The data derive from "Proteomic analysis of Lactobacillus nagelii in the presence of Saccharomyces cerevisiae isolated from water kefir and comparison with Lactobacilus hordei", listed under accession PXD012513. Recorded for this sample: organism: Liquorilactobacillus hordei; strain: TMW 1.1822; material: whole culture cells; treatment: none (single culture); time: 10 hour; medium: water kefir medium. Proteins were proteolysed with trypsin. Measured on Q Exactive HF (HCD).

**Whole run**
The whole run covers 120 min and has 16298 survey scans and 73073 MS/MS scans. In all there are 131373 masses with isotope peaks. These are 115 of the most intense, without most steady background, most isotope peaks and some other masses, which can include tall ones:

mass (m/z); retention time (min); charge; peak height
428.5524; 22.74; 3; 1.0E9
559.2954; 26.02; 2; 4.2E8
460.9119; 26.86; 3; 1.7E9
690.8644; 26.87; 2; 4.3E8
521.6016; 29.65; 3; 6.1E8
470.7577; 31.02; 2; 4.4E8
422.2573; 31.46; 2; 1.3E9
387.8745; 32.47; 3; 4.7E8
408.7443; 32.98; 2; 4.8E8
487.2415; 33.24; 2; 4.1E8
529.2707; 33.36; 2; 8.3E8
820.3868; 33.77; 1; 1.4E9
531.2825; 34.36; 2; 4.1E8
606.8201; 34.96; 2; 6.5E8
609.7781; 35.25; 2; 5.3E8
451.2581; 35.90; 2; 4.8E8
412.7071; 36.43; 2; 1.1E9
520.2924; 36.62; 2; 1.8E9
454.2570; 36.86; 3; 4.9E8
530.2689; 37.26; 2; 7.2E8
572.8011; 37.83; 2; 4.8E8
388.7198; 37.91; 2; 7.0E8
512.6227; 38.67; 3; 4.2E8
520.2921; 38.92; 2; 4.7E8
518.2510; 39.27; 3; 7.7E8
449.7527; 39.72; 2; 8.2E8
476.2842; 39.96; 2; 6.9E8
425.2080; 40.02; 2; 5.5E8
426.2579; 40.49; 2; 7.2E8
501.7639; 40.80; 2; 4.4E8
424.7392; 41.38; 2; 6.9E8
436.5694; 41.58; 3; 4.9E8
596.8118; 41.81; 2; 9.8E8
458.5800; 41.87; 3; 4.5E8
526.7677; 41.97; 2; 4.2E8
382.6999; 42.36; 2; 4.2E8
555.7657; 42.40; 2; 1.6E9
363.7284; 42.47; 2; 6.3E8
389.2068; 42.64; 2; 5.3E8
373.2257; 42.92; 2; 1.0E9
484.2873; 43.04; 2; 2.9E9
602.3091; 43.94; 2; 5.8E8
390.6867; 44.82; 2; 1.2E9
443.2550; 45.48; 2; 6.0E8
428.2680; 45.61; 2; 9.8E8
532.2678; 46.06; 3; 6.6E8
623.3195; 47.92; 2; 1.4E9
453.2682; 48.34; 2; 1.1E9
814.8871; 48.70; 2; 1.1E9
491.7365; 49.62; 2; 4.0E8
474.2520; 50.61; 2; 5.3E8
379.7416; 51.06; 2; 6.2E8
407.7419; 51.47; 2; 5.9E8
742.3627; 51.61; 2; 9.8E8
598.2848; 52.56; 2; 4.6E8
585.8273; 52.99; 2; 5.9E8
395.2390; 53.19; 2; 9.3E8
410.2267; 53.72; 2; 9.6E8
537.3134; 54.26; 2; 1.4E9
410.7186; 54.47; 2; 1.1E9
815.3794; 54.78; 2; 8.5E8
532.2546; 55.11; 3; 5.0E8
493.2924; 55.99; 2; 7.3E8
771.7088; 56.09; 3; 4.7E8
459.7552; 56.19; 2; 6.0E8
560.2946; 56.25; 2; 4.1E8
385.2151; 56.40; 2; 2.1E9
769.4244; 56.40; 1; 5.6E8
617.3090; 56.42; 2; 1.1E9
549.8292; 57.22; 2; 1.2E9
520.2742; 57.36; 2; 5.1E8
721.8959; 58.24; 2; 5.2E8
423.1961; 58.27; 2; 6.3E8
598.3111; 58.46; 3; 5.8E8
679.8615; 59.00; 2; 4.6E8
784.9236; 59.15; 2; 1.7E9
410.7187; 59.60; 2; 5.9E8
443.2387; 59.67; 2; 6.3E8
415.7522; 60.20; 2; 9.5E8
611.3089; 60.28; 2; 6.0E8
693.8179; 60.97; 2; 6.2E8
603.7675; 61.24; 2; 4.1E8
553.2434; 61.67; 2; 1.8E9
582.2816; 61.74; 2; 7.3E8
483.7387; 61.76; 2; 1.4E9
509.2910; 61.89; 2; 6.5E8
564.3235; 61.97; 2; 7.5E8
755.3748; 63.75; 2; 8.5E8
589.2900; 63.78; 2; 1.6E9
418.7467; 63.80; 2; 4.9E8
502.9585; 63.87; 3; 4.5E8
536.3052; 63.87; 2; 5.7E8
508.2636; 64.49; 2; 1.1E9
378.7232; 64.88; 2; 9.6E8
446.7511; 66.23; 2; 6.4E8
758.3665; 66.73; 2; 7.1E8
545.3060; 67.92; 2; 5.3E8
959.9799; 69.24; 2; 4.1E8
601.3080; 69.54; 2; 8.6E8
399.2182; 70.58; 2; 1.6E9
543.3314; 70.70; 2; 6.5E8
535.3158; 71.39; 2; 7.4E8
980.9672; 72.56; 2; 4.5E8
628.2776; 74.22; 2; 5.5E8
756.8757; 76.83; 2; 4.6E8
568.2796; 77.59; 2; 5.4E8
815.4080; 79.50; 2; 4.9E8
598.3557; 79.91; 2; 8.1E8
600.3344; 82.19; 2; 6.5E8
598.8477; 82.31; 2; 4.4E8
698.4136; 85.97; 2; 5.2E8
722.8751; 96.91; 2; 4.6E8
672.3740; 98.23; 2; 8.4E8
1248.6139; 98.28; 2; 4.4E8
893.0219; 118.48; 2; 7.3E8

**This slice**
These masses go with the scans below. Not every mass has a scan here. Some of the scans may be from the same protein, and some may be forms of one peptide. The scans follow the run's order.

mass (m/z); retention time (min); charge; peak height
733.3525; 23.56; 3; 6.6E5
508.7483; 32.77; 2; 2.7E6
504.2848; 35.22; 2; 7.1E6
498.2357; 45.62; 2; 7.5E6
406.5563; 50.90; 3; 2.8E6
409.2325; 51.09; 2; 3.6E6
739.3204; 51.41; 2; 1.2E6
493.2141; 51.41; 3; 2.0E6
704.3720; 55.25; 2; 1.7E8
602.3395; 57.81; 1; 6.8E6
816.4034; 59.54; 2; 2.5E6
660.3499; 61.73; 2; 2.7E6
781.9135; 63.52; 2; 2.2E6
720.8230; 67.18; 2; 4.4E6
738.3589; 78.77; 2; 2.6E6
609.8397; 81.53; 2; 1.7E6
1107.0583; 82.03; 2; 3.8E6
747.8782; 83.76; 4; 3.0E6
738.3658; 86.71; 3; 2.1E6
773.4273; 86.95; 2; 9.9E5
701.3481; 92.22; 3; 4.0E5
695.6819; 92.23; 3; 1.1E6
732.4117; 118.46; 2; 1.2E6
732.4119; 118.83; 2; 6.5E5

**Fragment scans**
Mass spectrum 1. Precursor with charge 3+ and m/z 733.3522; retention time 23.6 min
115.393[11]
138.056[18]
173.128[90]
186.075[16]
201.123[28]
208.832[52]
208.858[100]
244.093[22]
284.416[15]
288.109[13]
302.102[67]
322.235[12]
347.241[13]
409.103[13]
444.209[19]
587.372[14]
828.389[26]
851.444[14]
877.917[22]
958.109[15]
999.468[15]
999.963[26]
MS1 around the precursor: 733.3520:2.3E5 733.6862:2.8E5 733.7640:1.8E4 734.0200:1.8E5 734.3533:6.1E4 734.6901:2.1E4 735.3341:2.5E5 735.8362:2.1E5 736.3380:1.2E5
Peak assignments: none
Candidates, best first: no reliable match

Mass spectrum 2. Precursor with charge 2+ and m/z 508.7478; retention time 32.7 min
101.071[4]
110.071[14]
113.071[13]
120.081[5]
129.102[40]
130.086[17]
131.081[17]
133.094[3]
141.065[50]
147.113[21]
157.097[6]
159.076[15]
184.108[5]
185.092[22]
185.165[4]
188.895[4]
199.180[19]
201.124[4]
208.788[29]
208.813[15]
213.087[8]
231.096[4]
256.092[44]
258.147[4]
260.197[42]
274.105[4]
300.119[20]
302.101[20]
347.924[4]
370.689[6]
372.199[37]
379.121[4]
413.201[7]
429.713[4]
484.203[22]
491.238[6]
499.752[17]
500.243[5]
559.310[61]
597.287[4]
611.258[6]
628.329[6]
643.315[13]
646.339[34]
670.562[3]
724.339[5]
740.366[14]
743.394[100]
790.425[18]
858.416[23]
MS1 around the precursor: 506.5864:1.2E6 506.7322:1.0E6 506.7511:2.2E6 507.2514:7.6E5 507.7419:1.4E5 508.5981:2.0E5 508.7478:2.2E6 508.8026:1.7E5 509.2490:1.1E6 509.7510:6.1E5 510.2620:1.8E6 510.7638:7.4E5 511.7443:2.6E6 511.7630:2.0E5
Peak assignments: 147.113: y1 | 260.197: y2 | 559.310: y5 | 646.339: y6 | 743.394: y7 | 372.199: y7²⁺ | 858.416: y8 | 429.713: y8²⁺ | 159.076: b2 | 274.105: b3 | 129.102: y1-H2O | 130.086: y1-NH3 | 628.329: y6-H2O | 141.065: b2-H2O | 256.092: b3-H2O | 131.081: a2 | 157.097: int(PS-CO) | 185.092: int(PS) | 213.087: int(DP) | 300.119: int(DPS) | 413.201: int(PSDI) | 484.203: int(PSPSD) | 597.287: int(PSPSDI)
Candidates, best first:
  GTDPSPSDIK, 99%

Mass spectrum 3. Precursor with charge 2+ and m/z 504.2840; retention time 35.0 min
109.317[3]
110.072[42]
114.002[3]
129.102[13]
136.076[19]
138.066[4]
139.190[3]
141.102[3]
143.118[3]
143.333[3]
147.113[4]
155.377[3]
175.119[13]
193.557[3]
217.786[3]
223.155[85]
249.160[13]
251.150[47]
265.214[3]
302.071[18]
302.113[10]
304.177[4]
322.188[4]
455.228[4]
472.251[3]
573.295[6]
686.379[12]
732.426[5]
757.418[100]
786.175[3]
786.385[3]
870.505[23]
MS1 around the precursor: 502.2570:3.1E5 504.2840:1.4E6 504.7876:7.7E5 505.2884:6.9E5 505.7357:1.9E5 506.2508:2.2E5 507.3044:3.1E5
Peak assignments: 175.119: y1 | 472.251: y4 | 573.295: y5 | 686.379: y6 | 757.418: y7 | 870.505: y8 | 251.150: b2 | 322.188: b3 | 455.228: y4-NH3 | 304.177: b3-H2O | 223.155: a2 | 110.072: imm(H)
Candidates, best first:
  HIAITPAER, 99%

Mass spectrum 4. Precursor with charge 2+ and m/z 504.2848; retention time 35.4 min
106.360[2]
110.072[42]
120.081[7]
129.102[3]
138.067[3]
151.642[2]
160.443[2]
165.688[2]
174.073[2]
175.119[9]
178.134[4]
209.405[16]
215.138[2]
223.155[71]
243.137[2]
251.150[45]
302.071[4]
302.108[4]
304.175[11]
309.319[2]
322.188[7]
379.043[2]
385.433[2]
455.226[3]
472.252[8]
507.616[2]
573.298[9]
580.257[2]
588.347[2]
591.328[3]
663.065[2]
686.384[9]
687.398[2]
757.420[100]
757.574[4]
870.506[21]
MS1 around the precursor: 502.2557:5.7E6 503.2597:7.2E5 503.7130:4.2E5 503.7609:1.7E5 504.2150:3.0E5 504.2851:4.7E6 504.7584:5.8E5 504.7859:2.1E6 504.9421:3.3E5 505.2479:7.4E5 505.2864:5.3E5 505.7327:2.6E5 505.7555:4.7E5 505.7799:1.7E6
Same precursor as scan 3 and at about the same time. Recurring here: scan 3's b2, b3, y1, y4, y5, y6, y7 and y8.
Peak assignments: 175.119: y1 | 472.252: y4 | 573.298: y5 | 686.384: y6 | 757.420: y7 | 870.506: y8 | 251.150: b2 | 322.188: b3 | 455.226: y4-NH3 | 304.175: b3-H2O | 223.155: a2 | 215.138: int(IT) | 110.072: imm(H)
Candidates, best first:
  HIAITPAER, 99%

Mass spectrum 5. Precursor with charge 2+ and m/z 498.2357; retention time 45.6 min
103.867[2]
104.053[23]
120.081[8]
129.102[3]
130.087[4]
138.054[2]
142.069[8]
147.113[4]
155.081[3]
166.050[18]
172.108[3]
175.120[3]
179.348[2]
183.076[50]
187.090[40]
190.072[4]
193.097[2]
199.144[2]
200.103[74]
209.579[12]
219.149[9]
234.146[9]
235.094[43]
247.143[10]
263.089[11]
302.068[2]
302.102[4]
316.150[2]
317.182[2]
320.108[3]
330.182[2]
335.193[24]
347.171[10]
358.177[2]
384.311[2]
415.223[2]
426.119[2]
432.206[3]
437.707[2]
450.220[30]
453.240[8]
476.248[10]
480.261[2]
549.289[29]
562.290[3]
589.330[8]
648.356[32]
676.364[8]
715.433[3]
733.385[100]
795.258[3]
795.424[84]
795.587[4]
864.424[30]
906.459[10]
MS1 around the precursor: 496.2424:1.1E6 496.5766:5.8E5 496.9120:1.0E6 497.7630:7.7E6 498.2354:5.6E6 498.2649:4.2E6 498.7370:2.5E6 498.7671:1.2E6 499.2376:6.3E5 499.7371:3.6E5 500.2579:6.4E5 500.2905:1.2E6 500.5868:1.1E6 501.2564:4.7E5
Peak assignments: 175.120: y1 | 476.248: y4 | 589.330: y5 | 676.364: y6 | 733.385: y7 | 864.424: y8 | 263.089: b2 | 320.108: b3 | 302.102: b3-H2O | 235.094: a2 | 104.053: imm(M)
Candidates, best first:
  MMGSLETAR, 99%
Another precursor seems to contribute: AQFVVDTSK/2 at m/z 497.76, with 147.113: y1 | 200.103: b2 | 234.146: y2 | 335.193: y3 | 347.171: b3 | 450.220: y4 | 549.289: y5 | 648.356: y6 | 795.424: y7

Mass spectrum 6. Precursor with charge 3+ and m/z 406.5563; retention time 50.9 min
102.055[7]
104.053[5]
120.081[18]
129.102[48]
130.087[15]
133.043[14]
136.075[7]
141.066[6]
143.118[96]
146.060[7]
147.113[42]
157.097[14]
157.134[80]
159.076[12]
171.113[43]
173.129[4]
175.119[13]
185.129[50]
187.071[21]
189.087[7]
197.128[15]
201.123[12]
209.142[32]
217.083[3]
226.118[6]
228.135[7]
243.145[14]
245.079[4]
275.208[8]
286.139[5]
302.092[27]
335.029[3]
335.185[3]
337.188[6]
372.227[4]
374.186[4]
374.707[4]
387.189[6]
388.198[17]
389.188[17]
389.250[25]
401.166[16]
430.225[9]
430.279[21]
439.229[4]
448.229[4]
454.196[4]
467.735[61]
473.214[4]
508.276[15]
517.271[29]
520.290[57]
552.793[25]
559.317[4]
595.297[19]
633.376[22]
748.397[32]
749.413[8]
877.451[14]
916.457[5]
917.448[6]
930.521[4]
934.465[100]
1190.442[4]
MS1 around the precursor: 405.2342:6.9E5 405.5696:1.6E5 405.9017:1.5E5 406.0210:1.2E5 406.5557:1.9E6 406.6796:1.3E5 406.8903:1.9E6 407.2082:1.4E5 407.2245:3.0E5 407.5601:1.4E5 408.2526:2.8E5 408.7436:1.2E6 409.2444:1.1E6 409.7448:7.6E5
Peak assignments: 147.113: y1 | 275.208: y2 | 389.250: y3 | 520.290: y4 | 633.376: y5 | 748.397: y6 | 374.707: y6²⁺ | 877.451: y7 | 439.229: y7²⁺ | 934.465: y8 | 467.735: y8²⁺ | 517.271: y9²⁺ | 552.793: y10²⁺ | 185.129: b2 | 129.102: y1-H2O | 130.087: y1-NH3 | 372.227: y3-NH3 | 430.225: y7-H2O²⁺ | 916.457: y8-H2O | 917.448: y8-NH3 | 157.134: a2 | 143.118: int(AV-CO) | 157.097: int(VG) | 159.076: int(GE-CO) | 171.113: int(AV) | 187.071: int(GE) | 217.083: int(ED-CO) | 228.135: int(AVG) | 243.145: int(NK) | 245.079: int(ED) | 286.139: int(VGE) | 374.186: int(MNK) | 401.166: int(VGED) | 102.055: imm(E) | 104.053: imm(M)
Candidates, best first:
  IAVGEDIMNKK, 99%

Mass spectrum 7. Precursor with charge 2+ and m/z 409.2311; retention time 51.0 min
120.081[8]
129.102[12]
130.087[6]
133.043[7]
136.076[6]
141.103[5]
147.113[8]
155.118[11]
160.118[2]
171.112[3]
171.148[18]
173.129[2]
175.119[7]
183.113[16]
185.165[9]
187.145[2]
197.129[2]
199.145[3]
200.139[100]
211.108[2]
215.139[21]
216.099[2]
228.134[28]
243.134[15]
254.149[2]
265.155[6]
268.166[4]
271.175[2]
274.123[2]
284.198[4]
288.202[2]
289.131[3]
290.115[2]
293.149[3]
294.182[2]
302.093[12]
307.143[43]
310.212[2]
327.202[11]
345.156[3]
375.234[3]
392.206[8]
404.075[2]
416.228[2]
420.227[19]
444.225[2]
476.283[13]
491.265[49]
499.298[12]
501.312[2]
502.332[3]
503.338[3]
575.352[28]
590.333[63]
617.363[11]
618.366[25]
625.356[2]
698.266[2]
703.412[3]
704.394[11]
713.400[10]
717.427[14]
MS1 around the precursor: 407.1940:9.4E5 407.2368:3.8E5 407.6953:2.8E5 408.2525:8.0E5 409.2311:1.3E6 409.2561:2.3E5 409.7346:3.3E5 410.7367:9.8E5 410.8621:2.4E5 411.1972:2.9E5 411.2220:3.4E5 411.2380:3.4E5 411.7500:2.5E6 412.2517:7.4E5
Peak assignments: 147.113: y1 | 307.143: y2 | 420.227: y3 | 491.265: y4 | 590.333: y5 | 703.412: y6 | 228.134: b2 | 327.202: b3 | 129.102: y1-H2O | 130.087: y1-NH3 | 289.131: y2-H2O | 290.115: y2-NH3 | 211.108: b2-NH3 | 200.139: a2 | 171.112: int(VA) | 274.123: int(LC(+57.02)) | 284.198: int(LVA) | 444.225: int(VALC(+57.02)) | 133.043: imm(C(cam))
Candidates, best first:
  NLVALC(+57.02)K, 90%

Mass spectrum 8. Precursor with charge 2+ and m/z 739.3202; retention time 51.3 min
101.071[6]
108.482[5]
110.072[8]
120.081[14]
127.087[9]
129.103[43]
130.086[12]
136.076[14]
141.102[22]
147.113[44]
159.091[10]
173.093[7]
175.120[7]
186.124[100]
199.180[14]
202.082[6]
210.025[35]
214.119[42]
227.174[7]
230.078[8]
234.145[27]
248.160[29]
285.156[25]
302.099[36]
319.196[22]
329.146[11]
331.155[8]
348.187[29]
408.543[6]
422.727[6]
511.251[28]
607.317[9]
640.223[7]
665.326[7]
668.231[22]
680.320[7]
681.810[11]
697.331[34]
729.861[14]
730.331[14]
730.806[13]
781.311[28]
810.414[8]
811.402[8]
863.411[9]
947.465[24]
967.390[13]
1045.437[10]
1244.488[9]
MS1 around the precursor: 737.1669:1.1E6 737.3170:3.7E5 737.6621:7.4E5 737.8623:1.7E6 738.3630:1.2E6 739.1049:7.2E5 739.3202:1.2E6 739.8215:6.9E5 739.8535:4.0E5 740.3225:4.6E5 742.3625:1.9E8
Peak assignments: 147.113: y1 | 234.145: y2 | 348.187: y3 | 511.251: y4 | 697.331: y5 | 810.414: y6 | 947.465: y7 | 681.810: y11²⁺ | 668.231: b6 | 781.311: b7 | 967.390: b8 | 1244.488: b10 | 129.103: y1-H2O | 130.086: y1-NH3 | 730.806: precursor-NH3²⁺ | 110.072: imm(H) | 136.076: imm(Y) | 159.091: imm(W)
Candidates, best first:
  DGDNEHLWYNSK, 99%

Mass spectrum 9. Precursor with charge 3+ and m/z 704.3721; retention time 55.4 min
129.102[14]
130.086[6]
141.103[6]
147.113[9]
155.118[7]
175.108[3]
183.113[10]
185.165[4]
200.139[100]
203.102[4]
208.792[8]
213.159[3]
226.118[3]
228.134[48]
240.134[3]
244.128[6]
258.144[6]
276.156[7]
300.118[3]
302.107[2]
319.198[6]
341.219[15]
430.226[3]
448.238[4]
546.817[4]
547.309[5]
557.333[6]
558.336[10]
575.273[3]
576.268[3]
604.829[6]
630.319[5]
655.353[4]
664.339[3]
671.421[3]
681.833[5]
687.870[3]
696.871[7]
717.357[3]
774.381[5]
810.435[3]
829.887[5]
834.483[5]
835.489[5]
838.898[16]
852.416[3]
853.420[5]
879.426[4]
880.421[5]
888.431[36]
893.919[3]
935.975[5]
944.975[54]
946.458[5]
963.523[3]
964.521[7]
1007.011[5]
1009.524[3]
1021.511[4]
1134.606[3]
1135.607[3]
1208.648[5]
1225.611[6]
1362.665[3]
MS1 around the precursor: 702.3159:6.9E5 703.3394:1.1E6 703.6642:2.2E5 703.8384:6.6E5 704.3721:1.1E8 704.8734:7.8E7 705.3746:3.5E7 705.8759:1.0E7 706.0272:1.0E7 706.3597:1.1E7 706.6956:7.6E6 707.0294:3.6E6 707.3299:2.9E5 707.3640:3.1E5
Peak assignments: none
Candidates, best first: no peptide assigned

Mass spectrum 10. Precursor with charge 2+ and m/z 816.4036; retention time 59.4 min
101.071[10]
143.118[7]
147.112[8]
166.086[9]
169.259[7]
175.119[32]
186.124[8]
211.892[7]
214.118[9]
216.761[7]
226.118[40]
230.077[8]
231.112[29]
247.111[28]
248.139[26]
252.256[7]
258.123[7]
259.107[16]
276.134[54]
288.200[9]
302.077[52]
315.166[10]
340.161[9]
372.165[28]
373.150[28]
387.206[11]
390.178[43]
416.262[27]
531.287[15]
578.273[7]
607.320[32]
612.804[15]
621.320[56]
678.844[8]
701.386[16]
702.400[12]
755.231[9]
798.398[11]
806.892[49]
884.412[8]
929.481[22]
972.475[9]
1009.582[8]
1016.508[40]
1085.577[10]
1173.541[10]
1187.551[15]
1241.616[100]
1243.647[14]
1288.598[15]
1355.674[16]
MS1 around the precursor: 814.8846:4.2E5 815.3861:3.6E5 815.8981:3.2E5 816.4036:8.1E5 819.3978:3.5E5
Peak assignments: 175.119: y1 | 288.200: y2 | 416.262: y3 | 531.287: y4 | 701.386: y6 | 929.481: y8 | 1016.508: y9 | 1241.616: y11 | 621.320: y11²⁺ | 1355.674: y12 | 276.134: b2 | 390.178: b3 | 798.398: y7-NH3 | 612.804: y11-NH3²⁺ | 258.123: b2-H2O | 259.107: b2-NH3 | 372.165: b3-H2O | 373.150: b3-NH3 | 101.071: a1 | 248.139: a2 | 806.892: precursor-H2O²⁺ | 226.118: int(PQ) | 340.161: int(NPQ)
Candidates, best first:
  QFNPQSNNGLDQIR selected as M+1, 99%

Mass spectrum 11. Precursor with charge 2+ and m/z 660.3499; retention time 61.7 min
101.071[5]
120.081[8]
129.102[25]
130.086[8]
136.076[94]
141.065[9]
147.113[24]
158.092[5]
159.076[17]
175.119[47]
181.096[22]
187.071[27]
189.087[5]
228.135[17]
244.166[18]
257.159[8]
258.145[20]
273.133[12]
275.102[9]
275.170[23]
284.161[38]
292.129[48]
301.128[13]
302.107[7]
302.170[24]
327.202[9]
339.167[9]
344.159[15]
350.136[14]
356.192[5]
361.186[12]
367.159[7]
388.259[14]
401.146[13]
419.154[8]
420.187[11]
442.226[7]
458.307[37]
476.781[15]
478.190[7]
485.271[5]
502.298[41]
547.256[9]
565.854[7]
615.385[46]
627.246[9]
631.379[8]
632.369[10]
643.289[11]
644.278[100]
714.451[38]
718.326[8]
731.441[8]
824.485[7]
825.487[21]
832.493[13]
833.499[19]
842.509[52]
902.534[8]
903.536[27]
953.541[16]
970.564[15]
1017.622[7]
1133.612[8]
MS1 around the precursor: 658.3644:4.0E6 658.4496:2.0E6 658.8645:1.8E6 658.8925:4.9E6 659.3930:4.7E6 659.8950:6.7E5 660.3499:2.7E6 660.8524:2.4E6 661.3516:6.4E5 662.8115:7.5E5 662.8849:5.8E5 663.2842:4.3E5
Peak assignments: 147.113: y1 | 275.170: y2 | 388.259: y3 | 502.298: y4 | 615.385: y5 | 714.451: y6 | 842.509: y7 | 970.564: y8 | 1133.612: y9 | 187.071: b2 | 350.136: b3 | 478.190: b4 | 129.102: y1-H2O | 130.086: y1-NH3 | 257.159: y2-H2O | 258.145: y2-NH3 | 485.271: y4-NH3 | 825.487: y7-NH3 | 953.541: y8-NH3 | 159.076: a2 | 228.135: int(QV) | 292.129: int(YQ) | 327.202: int(VLN) | 356.192: int(QQV) | 420.187: int(YQQ) | 101.071: imm(Q) | 136.076: imm(Y)
Candidates, best first:
  GEYQQVLNIQK, 99%

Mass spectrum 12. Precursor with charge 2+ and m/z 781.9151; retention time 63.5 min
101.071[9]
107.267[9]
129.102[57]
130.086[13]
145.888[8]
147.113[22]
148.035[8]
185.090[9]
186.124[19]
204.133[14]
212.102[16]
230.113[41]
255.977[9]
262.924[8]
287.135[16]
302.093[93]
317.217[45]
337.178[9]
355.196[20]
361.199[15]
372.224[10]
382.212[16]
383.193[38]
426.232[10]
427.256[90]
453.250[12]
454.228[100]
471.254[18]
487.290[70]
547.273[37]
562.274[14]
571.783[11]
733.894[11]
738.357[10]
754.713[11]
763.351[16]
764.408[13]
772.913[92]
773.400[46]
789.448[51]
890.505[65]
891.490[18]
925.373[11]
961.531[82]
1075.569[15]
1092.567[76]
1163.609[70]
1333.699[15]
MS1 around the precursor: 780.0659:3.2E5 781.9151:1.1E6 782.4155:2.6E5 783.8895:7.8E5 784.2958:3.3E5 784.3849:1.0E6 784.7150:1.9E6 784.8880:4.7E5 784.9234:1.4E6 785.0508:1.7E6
Peak assignments: 147.113: y1 | 317.217: y3 | 789.448: y8 | 961.531: y10 | 1092.567: y11 | 1163.609: y12 | 1333.699: y14 | 230.113: b2 | 287.135: b3 | 471.254: b5 | 129.102: y1-H2O | 130.086: y1-NH3 | 212.102: b2-H2O | 382.212: b4-H2O | 383.193: b4-NH3 | 453.250: b5-H2O | 454.228: b5-NH3 | 101.071: a1 | 772.913: precursor-H2O²⁺ | 773.400: precursor-NH3²⁺
Candidates, best first:
  QTGLAMATGSQSIAVK, 99%

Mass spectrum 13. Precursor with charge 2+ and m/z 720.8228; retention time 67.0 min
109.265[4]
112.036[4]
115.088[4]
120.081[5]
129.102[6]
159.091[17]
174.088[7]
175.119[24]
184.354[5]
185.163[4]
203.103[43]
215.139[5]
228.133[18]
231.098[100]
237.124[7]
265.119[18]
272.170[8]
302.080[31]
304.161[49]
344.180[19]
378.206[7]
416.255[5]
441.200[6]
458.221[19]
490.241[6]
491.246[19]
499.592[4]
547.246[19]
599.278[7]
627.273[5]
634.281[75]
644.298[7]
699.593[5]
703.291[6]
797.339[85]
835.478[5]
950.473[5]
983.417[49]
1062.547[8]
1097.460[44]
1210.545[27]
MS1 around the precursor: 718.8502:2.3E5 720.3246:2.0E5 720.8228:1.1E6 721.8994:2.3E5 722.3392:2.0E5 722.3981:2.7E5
Peak assignments: 175.119: y1 | 304.161: y2 | 547.246: y5 | 634.281: y6 | 797.339: y7 | 983.417: y8 | 1097.460: y9 | 1210.545: y10 | 231.098: b2 | 344.180: b3 | 458.221: b4 | 644.298: b5 | 441.200: b4-NH3 | 627.273: b5-NH3 | 203.103: a2 | 228.133: int(LN) | 159.091: imm(W)
Candidates, best first:
  TELNWYSGADER, 99%

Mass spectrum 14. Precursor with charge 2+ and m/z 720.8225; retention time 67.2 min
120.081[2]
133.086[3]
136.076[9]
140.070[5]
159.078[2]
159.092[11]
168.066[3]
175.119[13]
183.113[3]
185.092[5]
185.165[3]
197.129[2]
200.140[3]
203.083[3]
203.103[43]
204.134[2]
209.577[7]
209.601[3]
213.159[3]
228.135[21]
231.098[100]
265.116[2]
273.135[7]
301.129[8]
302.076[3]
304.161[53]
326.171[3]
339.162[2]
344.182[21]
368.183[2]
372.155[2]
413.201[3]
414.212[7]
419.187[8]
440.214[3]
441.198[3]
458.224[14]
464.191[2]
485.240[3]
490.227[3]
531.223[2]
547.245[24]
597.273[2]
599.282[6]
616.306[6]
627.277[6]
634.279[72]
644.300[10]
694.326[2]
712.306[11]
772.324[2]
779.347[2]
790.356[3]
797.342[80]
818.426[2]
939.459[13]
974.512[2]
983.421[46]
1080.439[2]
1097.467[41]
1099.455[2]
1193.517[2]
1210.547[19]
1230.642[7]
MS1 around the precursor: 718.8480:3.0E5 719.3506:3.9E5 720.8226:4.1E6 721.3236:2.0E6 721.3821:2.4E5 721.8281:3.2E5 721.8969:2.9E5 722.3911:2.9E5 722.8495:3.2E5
The same precursor as scan 13 and at about the same time. The peaks in common include that scan's y1, y2, y5, y6, y7, y8, y9 and y10.
Peak assignments: 175.119: y1 | 304.161: y2 | 419.187: y3 | 490.227: y4 | 547.245: y5 | 634.279: y6 | 797.342: y7 | 983.421: y8 | 1097.467: y9 | 1210.547: y10 | 231.098: b2 | 344.182: b3 | 458.224: b4 | 644.300: b5 | 1080.439: y9-NH3 | 1193.517: y10-NH3 | 326.171: b3-H2O | 440.214: b4-H2O | 441.198: b4-NH3 | 627.277: b5-NH3 | 203.103: a2 | 616.306: a5 | 712.306: precursor-NH3²⁺ | 200.140: int(LN-CO) | 228.135: int(LN) | 273.135: int(NW-CO) | 301.129: int(NW) | 414.212: int(LNW) | 464.191: int(NWY) | 136.076: imm(Y) | 159.092: imm(W)
Candidates, best first:
  TELNWYSGADER, 99%

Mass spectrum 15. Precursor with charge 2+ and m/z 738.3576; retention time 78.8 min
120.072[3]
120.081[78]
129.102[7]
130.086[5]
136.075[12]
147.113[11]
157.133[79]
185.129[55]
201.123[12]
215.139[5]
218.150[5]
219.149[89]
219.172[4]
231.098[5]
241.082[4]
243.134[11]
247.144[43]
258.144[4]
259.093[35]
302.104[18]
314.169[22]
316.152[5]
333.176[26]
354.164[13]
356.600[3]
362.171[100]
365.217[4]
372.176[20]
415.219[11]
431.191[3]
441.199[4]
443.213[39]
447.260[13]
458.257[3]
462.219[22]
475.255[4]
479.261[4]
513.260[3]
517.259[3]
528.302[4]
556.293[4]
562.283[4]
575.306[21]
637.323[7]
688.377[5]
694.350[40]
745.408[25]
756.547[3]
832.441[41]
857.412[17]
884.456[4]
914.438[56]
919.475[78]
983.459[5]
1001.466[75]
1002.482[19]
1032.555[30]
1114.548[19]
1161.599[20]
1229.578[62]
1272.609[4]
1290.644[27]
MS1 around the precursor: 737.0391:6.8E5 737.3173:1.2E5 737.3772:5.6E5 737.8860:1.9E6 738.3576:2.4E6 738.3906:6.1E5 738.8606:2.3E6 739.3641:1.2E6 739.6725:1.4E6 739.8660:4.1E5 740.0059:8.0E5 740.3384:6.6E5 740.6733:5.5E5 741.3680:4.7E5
Peak assignments: 147.113: y1 | 218.150: y2 | 365.217: y3 | 479.261: y4 | 637.323: y6 | 694.350: y7 | 857.412: y8 | 914.438: y9 | 1001.466: y10 | 1114.548: y11 | 1229.578: y12 | 247.144: b2 | 362.171: b3 | 475.255: b4 | 562.283: b5 | 129.102: y1-H2O | 130.086: y1-NH3 | 201.123: y2-NH3 | 983.459: y10-H2O | 219.149: a2 | 447.260: a4 | 258.144: int(LSG) | 316.152: int(DLS) | 415.219: int(VDLS) | 120.081: imm(F) | 136.075: imm(Y)
Candidates, best first:
  FVDLSGYGGTNFAK, 90%
Another precursor seems to contribute: AIEELSSGILEGEK/2 at m/z 737.89, with 185.129: b2 | 314.169: b3 | 333.176: y3 | 443.213: b4 | 462.219: y4 | 556.293: b5 | 575.306: y5 | 745.408: y7 | 832.441: y8 | 919.475: y9 | 1032.555: y10 | 1161.599: y11 | 1290.644: y12

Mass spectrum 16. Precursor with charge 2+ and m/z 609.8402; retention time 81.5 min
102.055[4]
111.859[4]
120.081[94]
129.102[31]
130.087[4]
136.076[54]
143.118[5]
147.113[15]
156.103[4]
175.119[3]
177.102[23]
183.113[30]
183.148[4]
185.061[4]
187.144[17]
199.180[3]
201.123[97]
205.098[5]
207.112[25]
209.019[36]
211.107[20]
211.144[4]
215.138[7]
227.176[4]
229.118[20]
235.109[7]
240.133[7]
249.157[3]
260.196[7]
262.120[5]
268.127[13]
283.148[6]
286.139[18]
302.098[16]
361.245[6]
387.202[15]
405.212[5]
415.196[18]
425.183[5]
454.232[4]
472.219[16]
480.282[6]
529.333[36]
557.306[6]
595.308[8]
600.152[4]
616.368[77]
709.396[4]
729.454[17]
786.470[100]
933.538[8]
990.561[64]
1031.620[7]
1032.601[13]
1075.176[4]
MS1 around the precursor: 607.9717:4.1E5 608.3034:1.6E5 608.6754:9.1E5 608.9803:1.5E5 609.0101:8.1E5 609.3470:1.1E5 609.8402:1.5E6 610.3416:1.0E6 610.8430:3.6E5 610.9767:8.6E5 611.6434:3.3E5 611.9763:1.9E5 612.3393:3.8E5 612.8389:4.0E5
Peak assignments: 147.113: y1 | 260.196: y2 | 361.245: y3 | 529.333: y5 | 616.368: y6 | 729.454: y7 | 786.470: y8 | 933.538: y9 | 990.561: y10 | 229.118: b2 | 286.139: b3 | 129.102: y1-H2O | 130.087: y1-NH3 | 211.107: b2-H2O | 268.127: b3-H2O | 415.196: b4-H2O | 472.219: b5-H2O | 102.055: a1 | 201.123: a2 | 177.102: int(GF-CO) | 187.144: int(TL-CO) | 205.098: int(GF) | 215.138: int(TL) | 262.120: int(GFG) | 405.212: int(FGIS) | 120.081: imm(F)
Candidates, best first:
  EVGFGISPATLK, 99%

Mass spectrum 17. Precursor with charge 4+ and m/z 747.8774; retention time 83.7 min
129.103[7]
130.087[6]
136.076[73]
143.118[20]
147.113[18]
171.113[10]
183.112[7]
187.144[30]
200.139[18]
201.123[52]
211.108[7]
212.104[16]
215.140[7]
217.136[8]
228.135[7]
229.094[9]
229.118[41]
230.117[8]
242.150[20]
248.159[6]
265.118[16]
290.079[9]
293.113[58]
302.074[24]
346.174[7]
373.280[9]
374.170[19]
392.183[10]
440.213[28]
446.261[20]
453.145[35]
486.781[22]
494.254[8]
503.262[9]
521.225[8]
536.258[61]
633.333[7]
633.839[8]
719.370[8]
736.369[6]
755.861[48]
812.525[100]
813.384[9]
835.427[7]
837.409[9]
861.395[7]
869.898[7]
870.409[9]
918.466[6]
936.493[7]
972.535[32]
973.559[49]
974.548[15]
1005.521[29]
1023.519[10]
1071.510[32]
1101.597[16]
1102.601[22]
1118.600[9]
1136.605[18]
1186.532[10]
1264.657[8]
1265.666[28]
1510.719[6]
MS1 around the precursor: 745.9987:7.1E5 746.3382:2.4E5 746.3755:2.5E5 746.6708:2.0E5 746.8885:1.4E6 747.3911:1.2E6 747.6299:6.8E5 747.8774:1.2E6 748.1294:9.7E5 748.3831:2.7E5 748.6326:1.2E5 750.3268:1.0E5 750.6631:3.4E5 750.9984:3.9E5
Peak assignments: 147.113: y1 | 248.159: y2 | 446.261: y4 | 837.409: y7 | 1071.510: y9 | 536.258: y9²⁺ | 1186.532: y10 | 1510.719: y13 | 755.861: y13²⁺ | 869.898: y15²⁺ | 171.113: b2 | 736.369: b8 | 936.493: b10 | 1023.519: b11 | 1136.605: b12 | 129.103: y1-H2O | 130.087: y1-NH3 | 861.395: y15-NH3²⁺ | 918.466: b10-H2O | 1005.521: b11-H2O | 503.262: b11-H2O²⁺ | 1118.600: b12-H2O | 143.118: a2 | 374.170: int(FEP) | 440.213: int(PNID)
Candidates, best first:
  AVLGNHGSVTSIINNPNIDPHDFEPTTK selected as M+1, 95%

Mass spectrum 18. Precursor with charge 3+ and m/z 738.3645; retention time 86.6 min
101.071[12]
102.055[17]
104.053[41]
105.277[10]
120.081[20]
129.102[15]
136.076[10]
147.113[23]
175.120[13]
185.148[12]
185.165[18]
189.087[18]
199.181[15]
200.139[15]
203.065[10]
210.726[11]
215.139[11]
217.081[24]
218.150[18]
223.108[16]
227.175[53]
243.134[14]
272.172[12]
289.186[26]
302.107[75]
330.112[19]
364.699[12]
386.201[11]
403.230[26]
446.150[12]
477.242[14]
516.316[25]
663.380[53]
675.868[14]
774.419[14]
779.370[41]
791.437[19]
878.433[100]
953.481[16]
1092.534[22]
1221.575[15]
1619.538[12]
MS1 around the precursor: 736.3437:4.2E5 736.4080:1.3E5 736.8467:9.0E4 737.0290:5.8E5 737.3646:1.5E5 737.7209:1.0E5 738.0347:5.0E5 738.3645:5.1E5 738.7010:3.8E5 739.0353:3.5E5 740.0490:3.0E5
Peak assignments: 147.113: y1 | 218.150: y2 | 289.186: y3 | 953.481: y10 | 477.242: y10²⁺ | 675.868: y14²⁺ | 217.081: b2 | 129.102: y1-H2O | 200.139: y2-H2O | 878.433: y9-H2O | 330.112: b3-H2O | 189.087: a2 | 104.053: imm(M) | 120.081: imm(F)
Candidates, best first:
  DTMPNGFVIGNLGAGNDLHAAK selected as M+1, 75%
  DTMPN(+0.98)GFVIGNLGAGNDLHAAK, 15%

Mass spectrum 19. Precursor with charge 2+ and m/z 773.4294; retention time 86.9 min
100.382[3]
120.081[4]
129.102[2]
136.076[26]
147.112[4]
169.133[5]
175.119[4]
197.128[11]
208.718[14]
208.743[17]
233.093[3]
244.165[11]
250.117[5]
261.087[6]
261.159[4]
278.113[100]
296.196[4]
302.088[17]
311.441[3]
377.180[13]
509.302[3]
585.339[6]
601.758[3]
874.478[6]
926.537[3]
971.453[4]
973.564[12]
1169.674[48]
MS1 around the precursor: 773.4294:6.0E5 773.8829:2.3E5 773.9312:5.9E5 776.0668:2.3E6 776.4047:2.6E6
Peak assignments: 147.112: y1 | 244.165: y2 | 874.478: y8 | 973.564: y9 | 1169.674: y11 | 585.339: y11²⁺ | 278.113: b2 | 377.180: b3 | 129.102: y1-H2O | 261.087: b2-NH3 | 250.117: a2 | 169.133: int(VP-CO) | 197.128: int(VP) | 296.196: int(VPV) | 136.076: imm(Y)
Candidates, best first:
  YNVPVVSVTETLPK, 90%

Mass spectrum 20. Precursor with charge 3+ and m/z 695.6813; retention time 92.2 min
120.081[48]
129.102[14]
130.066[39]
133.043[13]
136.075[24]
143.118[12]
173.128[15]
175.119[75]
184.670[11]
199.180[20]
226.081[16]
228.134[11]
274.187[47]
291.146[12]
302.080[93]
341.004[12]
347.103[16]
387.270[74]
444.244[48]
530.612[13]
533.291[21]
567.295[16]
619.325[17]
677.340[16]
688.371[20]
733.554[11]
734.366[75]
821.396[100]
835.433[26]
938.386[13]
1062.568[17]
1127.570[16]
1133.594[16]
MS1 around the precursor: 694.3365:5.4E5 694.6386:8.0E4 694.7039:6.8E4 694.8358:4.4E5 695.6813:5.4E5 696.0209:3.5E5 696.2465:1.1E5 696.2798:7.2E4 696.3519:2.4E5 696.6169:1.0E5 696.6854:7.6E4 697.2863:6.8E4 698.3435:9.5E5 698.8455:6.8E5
Peak assignments: 533.291: y5 | 677.340: y7 | 734.366: y8 | 821.396: y9 | 444.244: b4 | 688.371: b6 | 835.433: b7 | 1062.568: b9 | 1133.594: b10 | 567.295: b10²⁺ | 129.102: y1-H2O | 228.134: int(IN) | 619.325: int(PFFIN) | 120.081: imm(F)
Candidates, best first:
  KSDIPFFINAMSGGSPSTTK, 90%

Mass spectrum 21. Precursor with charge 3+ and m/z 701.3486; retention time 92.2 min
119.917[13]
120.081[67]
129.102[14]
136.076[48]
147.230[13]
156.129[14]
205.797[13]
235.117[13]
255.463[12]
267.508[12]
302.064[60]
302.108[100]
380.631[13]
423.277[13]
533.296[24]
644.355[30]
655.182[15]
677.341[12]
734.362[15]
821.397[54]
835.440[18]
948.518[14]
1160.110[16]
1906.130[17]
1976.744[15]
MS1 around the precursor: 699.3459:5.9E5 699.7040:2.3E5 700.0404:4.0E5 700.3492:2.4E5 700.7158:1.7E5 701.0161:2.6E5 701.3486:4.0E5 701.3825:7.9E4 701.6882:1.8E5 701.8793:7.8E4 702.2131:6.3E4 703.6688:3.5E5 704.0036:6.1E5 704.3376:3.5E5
Peak assignments: 533.296: y5 | 677.341: y7 | 734.362: y8 | 821.397: y9 | 835.440: b7 | 948.518: b8 | 129.102: y1-H2O | 120.081: imm(F)
Candidates, best first:
  KSDIPFFINAM(+15.99)SGGSPSTTK selected as M+1, 90%

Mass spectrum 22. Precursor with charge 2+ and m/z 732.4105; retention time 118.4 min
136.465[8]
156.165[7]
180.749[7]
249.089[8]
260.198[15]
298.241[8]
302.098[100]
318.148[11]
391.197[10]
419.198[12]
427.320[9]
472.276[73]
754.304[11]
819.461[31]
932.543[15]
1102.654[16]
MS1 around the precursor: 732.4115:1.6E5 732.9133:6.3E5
Peak assignments: 260.198: y2 | 472.276: y4 | 819.461: y7 | 932.543: y8 | 1102.654: y10 | 419.198: b4 | 249.089: int(TM(+15.99)) | 318.148: int(M(+15.99)GL)
Candidates, best first:
  ITM(+15.99)GLLSFIPDLK, 99%

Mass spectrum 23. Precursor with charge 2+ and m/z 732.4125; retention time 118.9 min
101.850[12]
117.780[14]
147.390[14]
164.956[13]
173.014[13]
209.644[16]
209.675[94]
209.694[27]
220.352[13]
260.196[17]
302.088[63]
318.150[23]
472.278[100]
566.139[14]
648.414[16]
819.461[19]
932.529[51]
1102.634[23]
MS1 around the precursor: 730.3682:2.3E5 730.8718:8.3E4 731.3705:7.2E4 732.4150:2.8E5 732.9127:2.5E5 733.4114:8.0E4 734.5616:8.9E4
Same precursor as scan 22 and at about the same time. The peaks in common include that scan's y2, y4, y7, y8 and y10.
Peak assignments: 260.196: y2 | 472.278: y4 | 819.461: y7 | 932.529: y8 | 1102.634: y10 | 318.150: int(M(+15.99)GL)
Candidates, best first:
  ITM(+15.99)GLLSFIPDLK, 90%

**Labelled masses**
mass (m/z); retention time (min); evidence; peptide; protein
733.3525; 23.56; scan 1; unassigned; -
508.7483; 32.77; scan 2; GTDPSPSDIK; Metal ABC transporter substrate-binding protein (A0A3Q8CEK1)
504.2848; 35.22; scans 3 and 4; HIAITPAER; N-acetyltransferase (A0A3S6QU66)
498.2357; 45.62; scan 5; MMGSLETAR; N-acetyltransferase (A0A3S6QU66)
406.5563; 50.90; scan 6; IAVGEDIMNKK; Metal ABC transporter substrate-binding protein (A0A3Q8CEK1)
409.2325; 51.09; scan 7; NLVALC(+57.02)K; Metal ABC transporter substrate-binding protein (A0A3Q8CEK1)
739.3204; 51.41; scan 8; DGDNEHLWYNSK; Metal ABC transporter substrate-binding protein (A0A3Q8CEK1)
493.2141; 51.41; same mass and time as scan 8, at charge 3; DGDNEHLWYNSK; Metal ABC transporter substrate-binding protein (A0A3Q8CEK1)
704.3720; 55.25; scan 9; unassigned; -
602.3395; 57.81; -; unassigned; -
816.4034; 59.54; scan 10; QFNPQSNNGLDQIR selected as M+1; fni
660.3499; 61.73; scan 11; GEYQQVLNIQK; Metal ABC transporter substrate-binding protein (A0A3Q8CEK1)
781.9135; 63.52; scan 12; QTGLAMATGSQSIAVK; fni
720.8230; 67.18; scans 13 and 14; TELNWYSGADER; N-acetyltransferase (A0A3S6QU66)
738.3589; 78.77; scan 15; FVDLSGYGGTNFAK; fni
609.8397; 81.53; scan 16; EVGFGISPATLK; fni
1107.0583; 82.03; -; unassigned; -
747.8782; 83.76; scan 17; AVLGNHGSVTSIINNPNIDPHDFEPTTK selected as M+1; Metal ABC transporter substrate-binding protein (A0A3Q8CEK1)
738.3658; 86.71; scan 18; DTMPNGFVIGNLGAGNDLHAAK selected as M+1 (uncertain); fni
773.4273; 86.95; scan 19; YNVPVVSVTETLPK; Metal ABC transporter substrate-binding protein (A0A3Q8CEK1)
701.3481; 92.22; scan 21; KSDIPFFINAM(+15.99)SGGSPSTTK selected as M+1; fni
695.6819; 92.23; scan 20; KSDIPFFINAMSGGSPSTTK; fni
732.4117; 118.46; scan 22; ITM(+15.99)GLLSFIPDLK; N-acetyltransferase (A0A3S6QU66)
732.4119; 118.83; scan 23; ITM(+15.99)GLLSFIPDLK; N-acetyltransferase (A0A3S6QU66)

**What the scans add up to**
- Scans 2, 6, 7, 8, 11, 17 and 19: 7 peptides of Metal ABC transporter substrate-binding protein (BSQ49_11100, A0A3Q8CEK1, Liquorilactobacillus hordei). These scans cover residues 46-73, 104-126, 210-219, 246-252, 254-267 and 277-287 of its 290 residues.
- Scans 3, 4, 5, 13, 14, 22 and 23: 4 peptides of N-acetyltransferase (BSQ49_06420, A0A3S6QU66, Liquorilactobacillus hordei). These scans cover residues 12-24, 31-42, 71-79 and 100-108 of its 120 residues.
- Scans 10, 12, 15, 16, 18, 20 and 21: 6 peptides of Isopentenyl-diphosphate delta-isomerase (fni, A0A3Q8CYF2, Liquorilactobacillus hordei). These scans cover residues 19-32, 56-75, 86-101, 114-135, 186-197 and 206-219 of its 342 residues.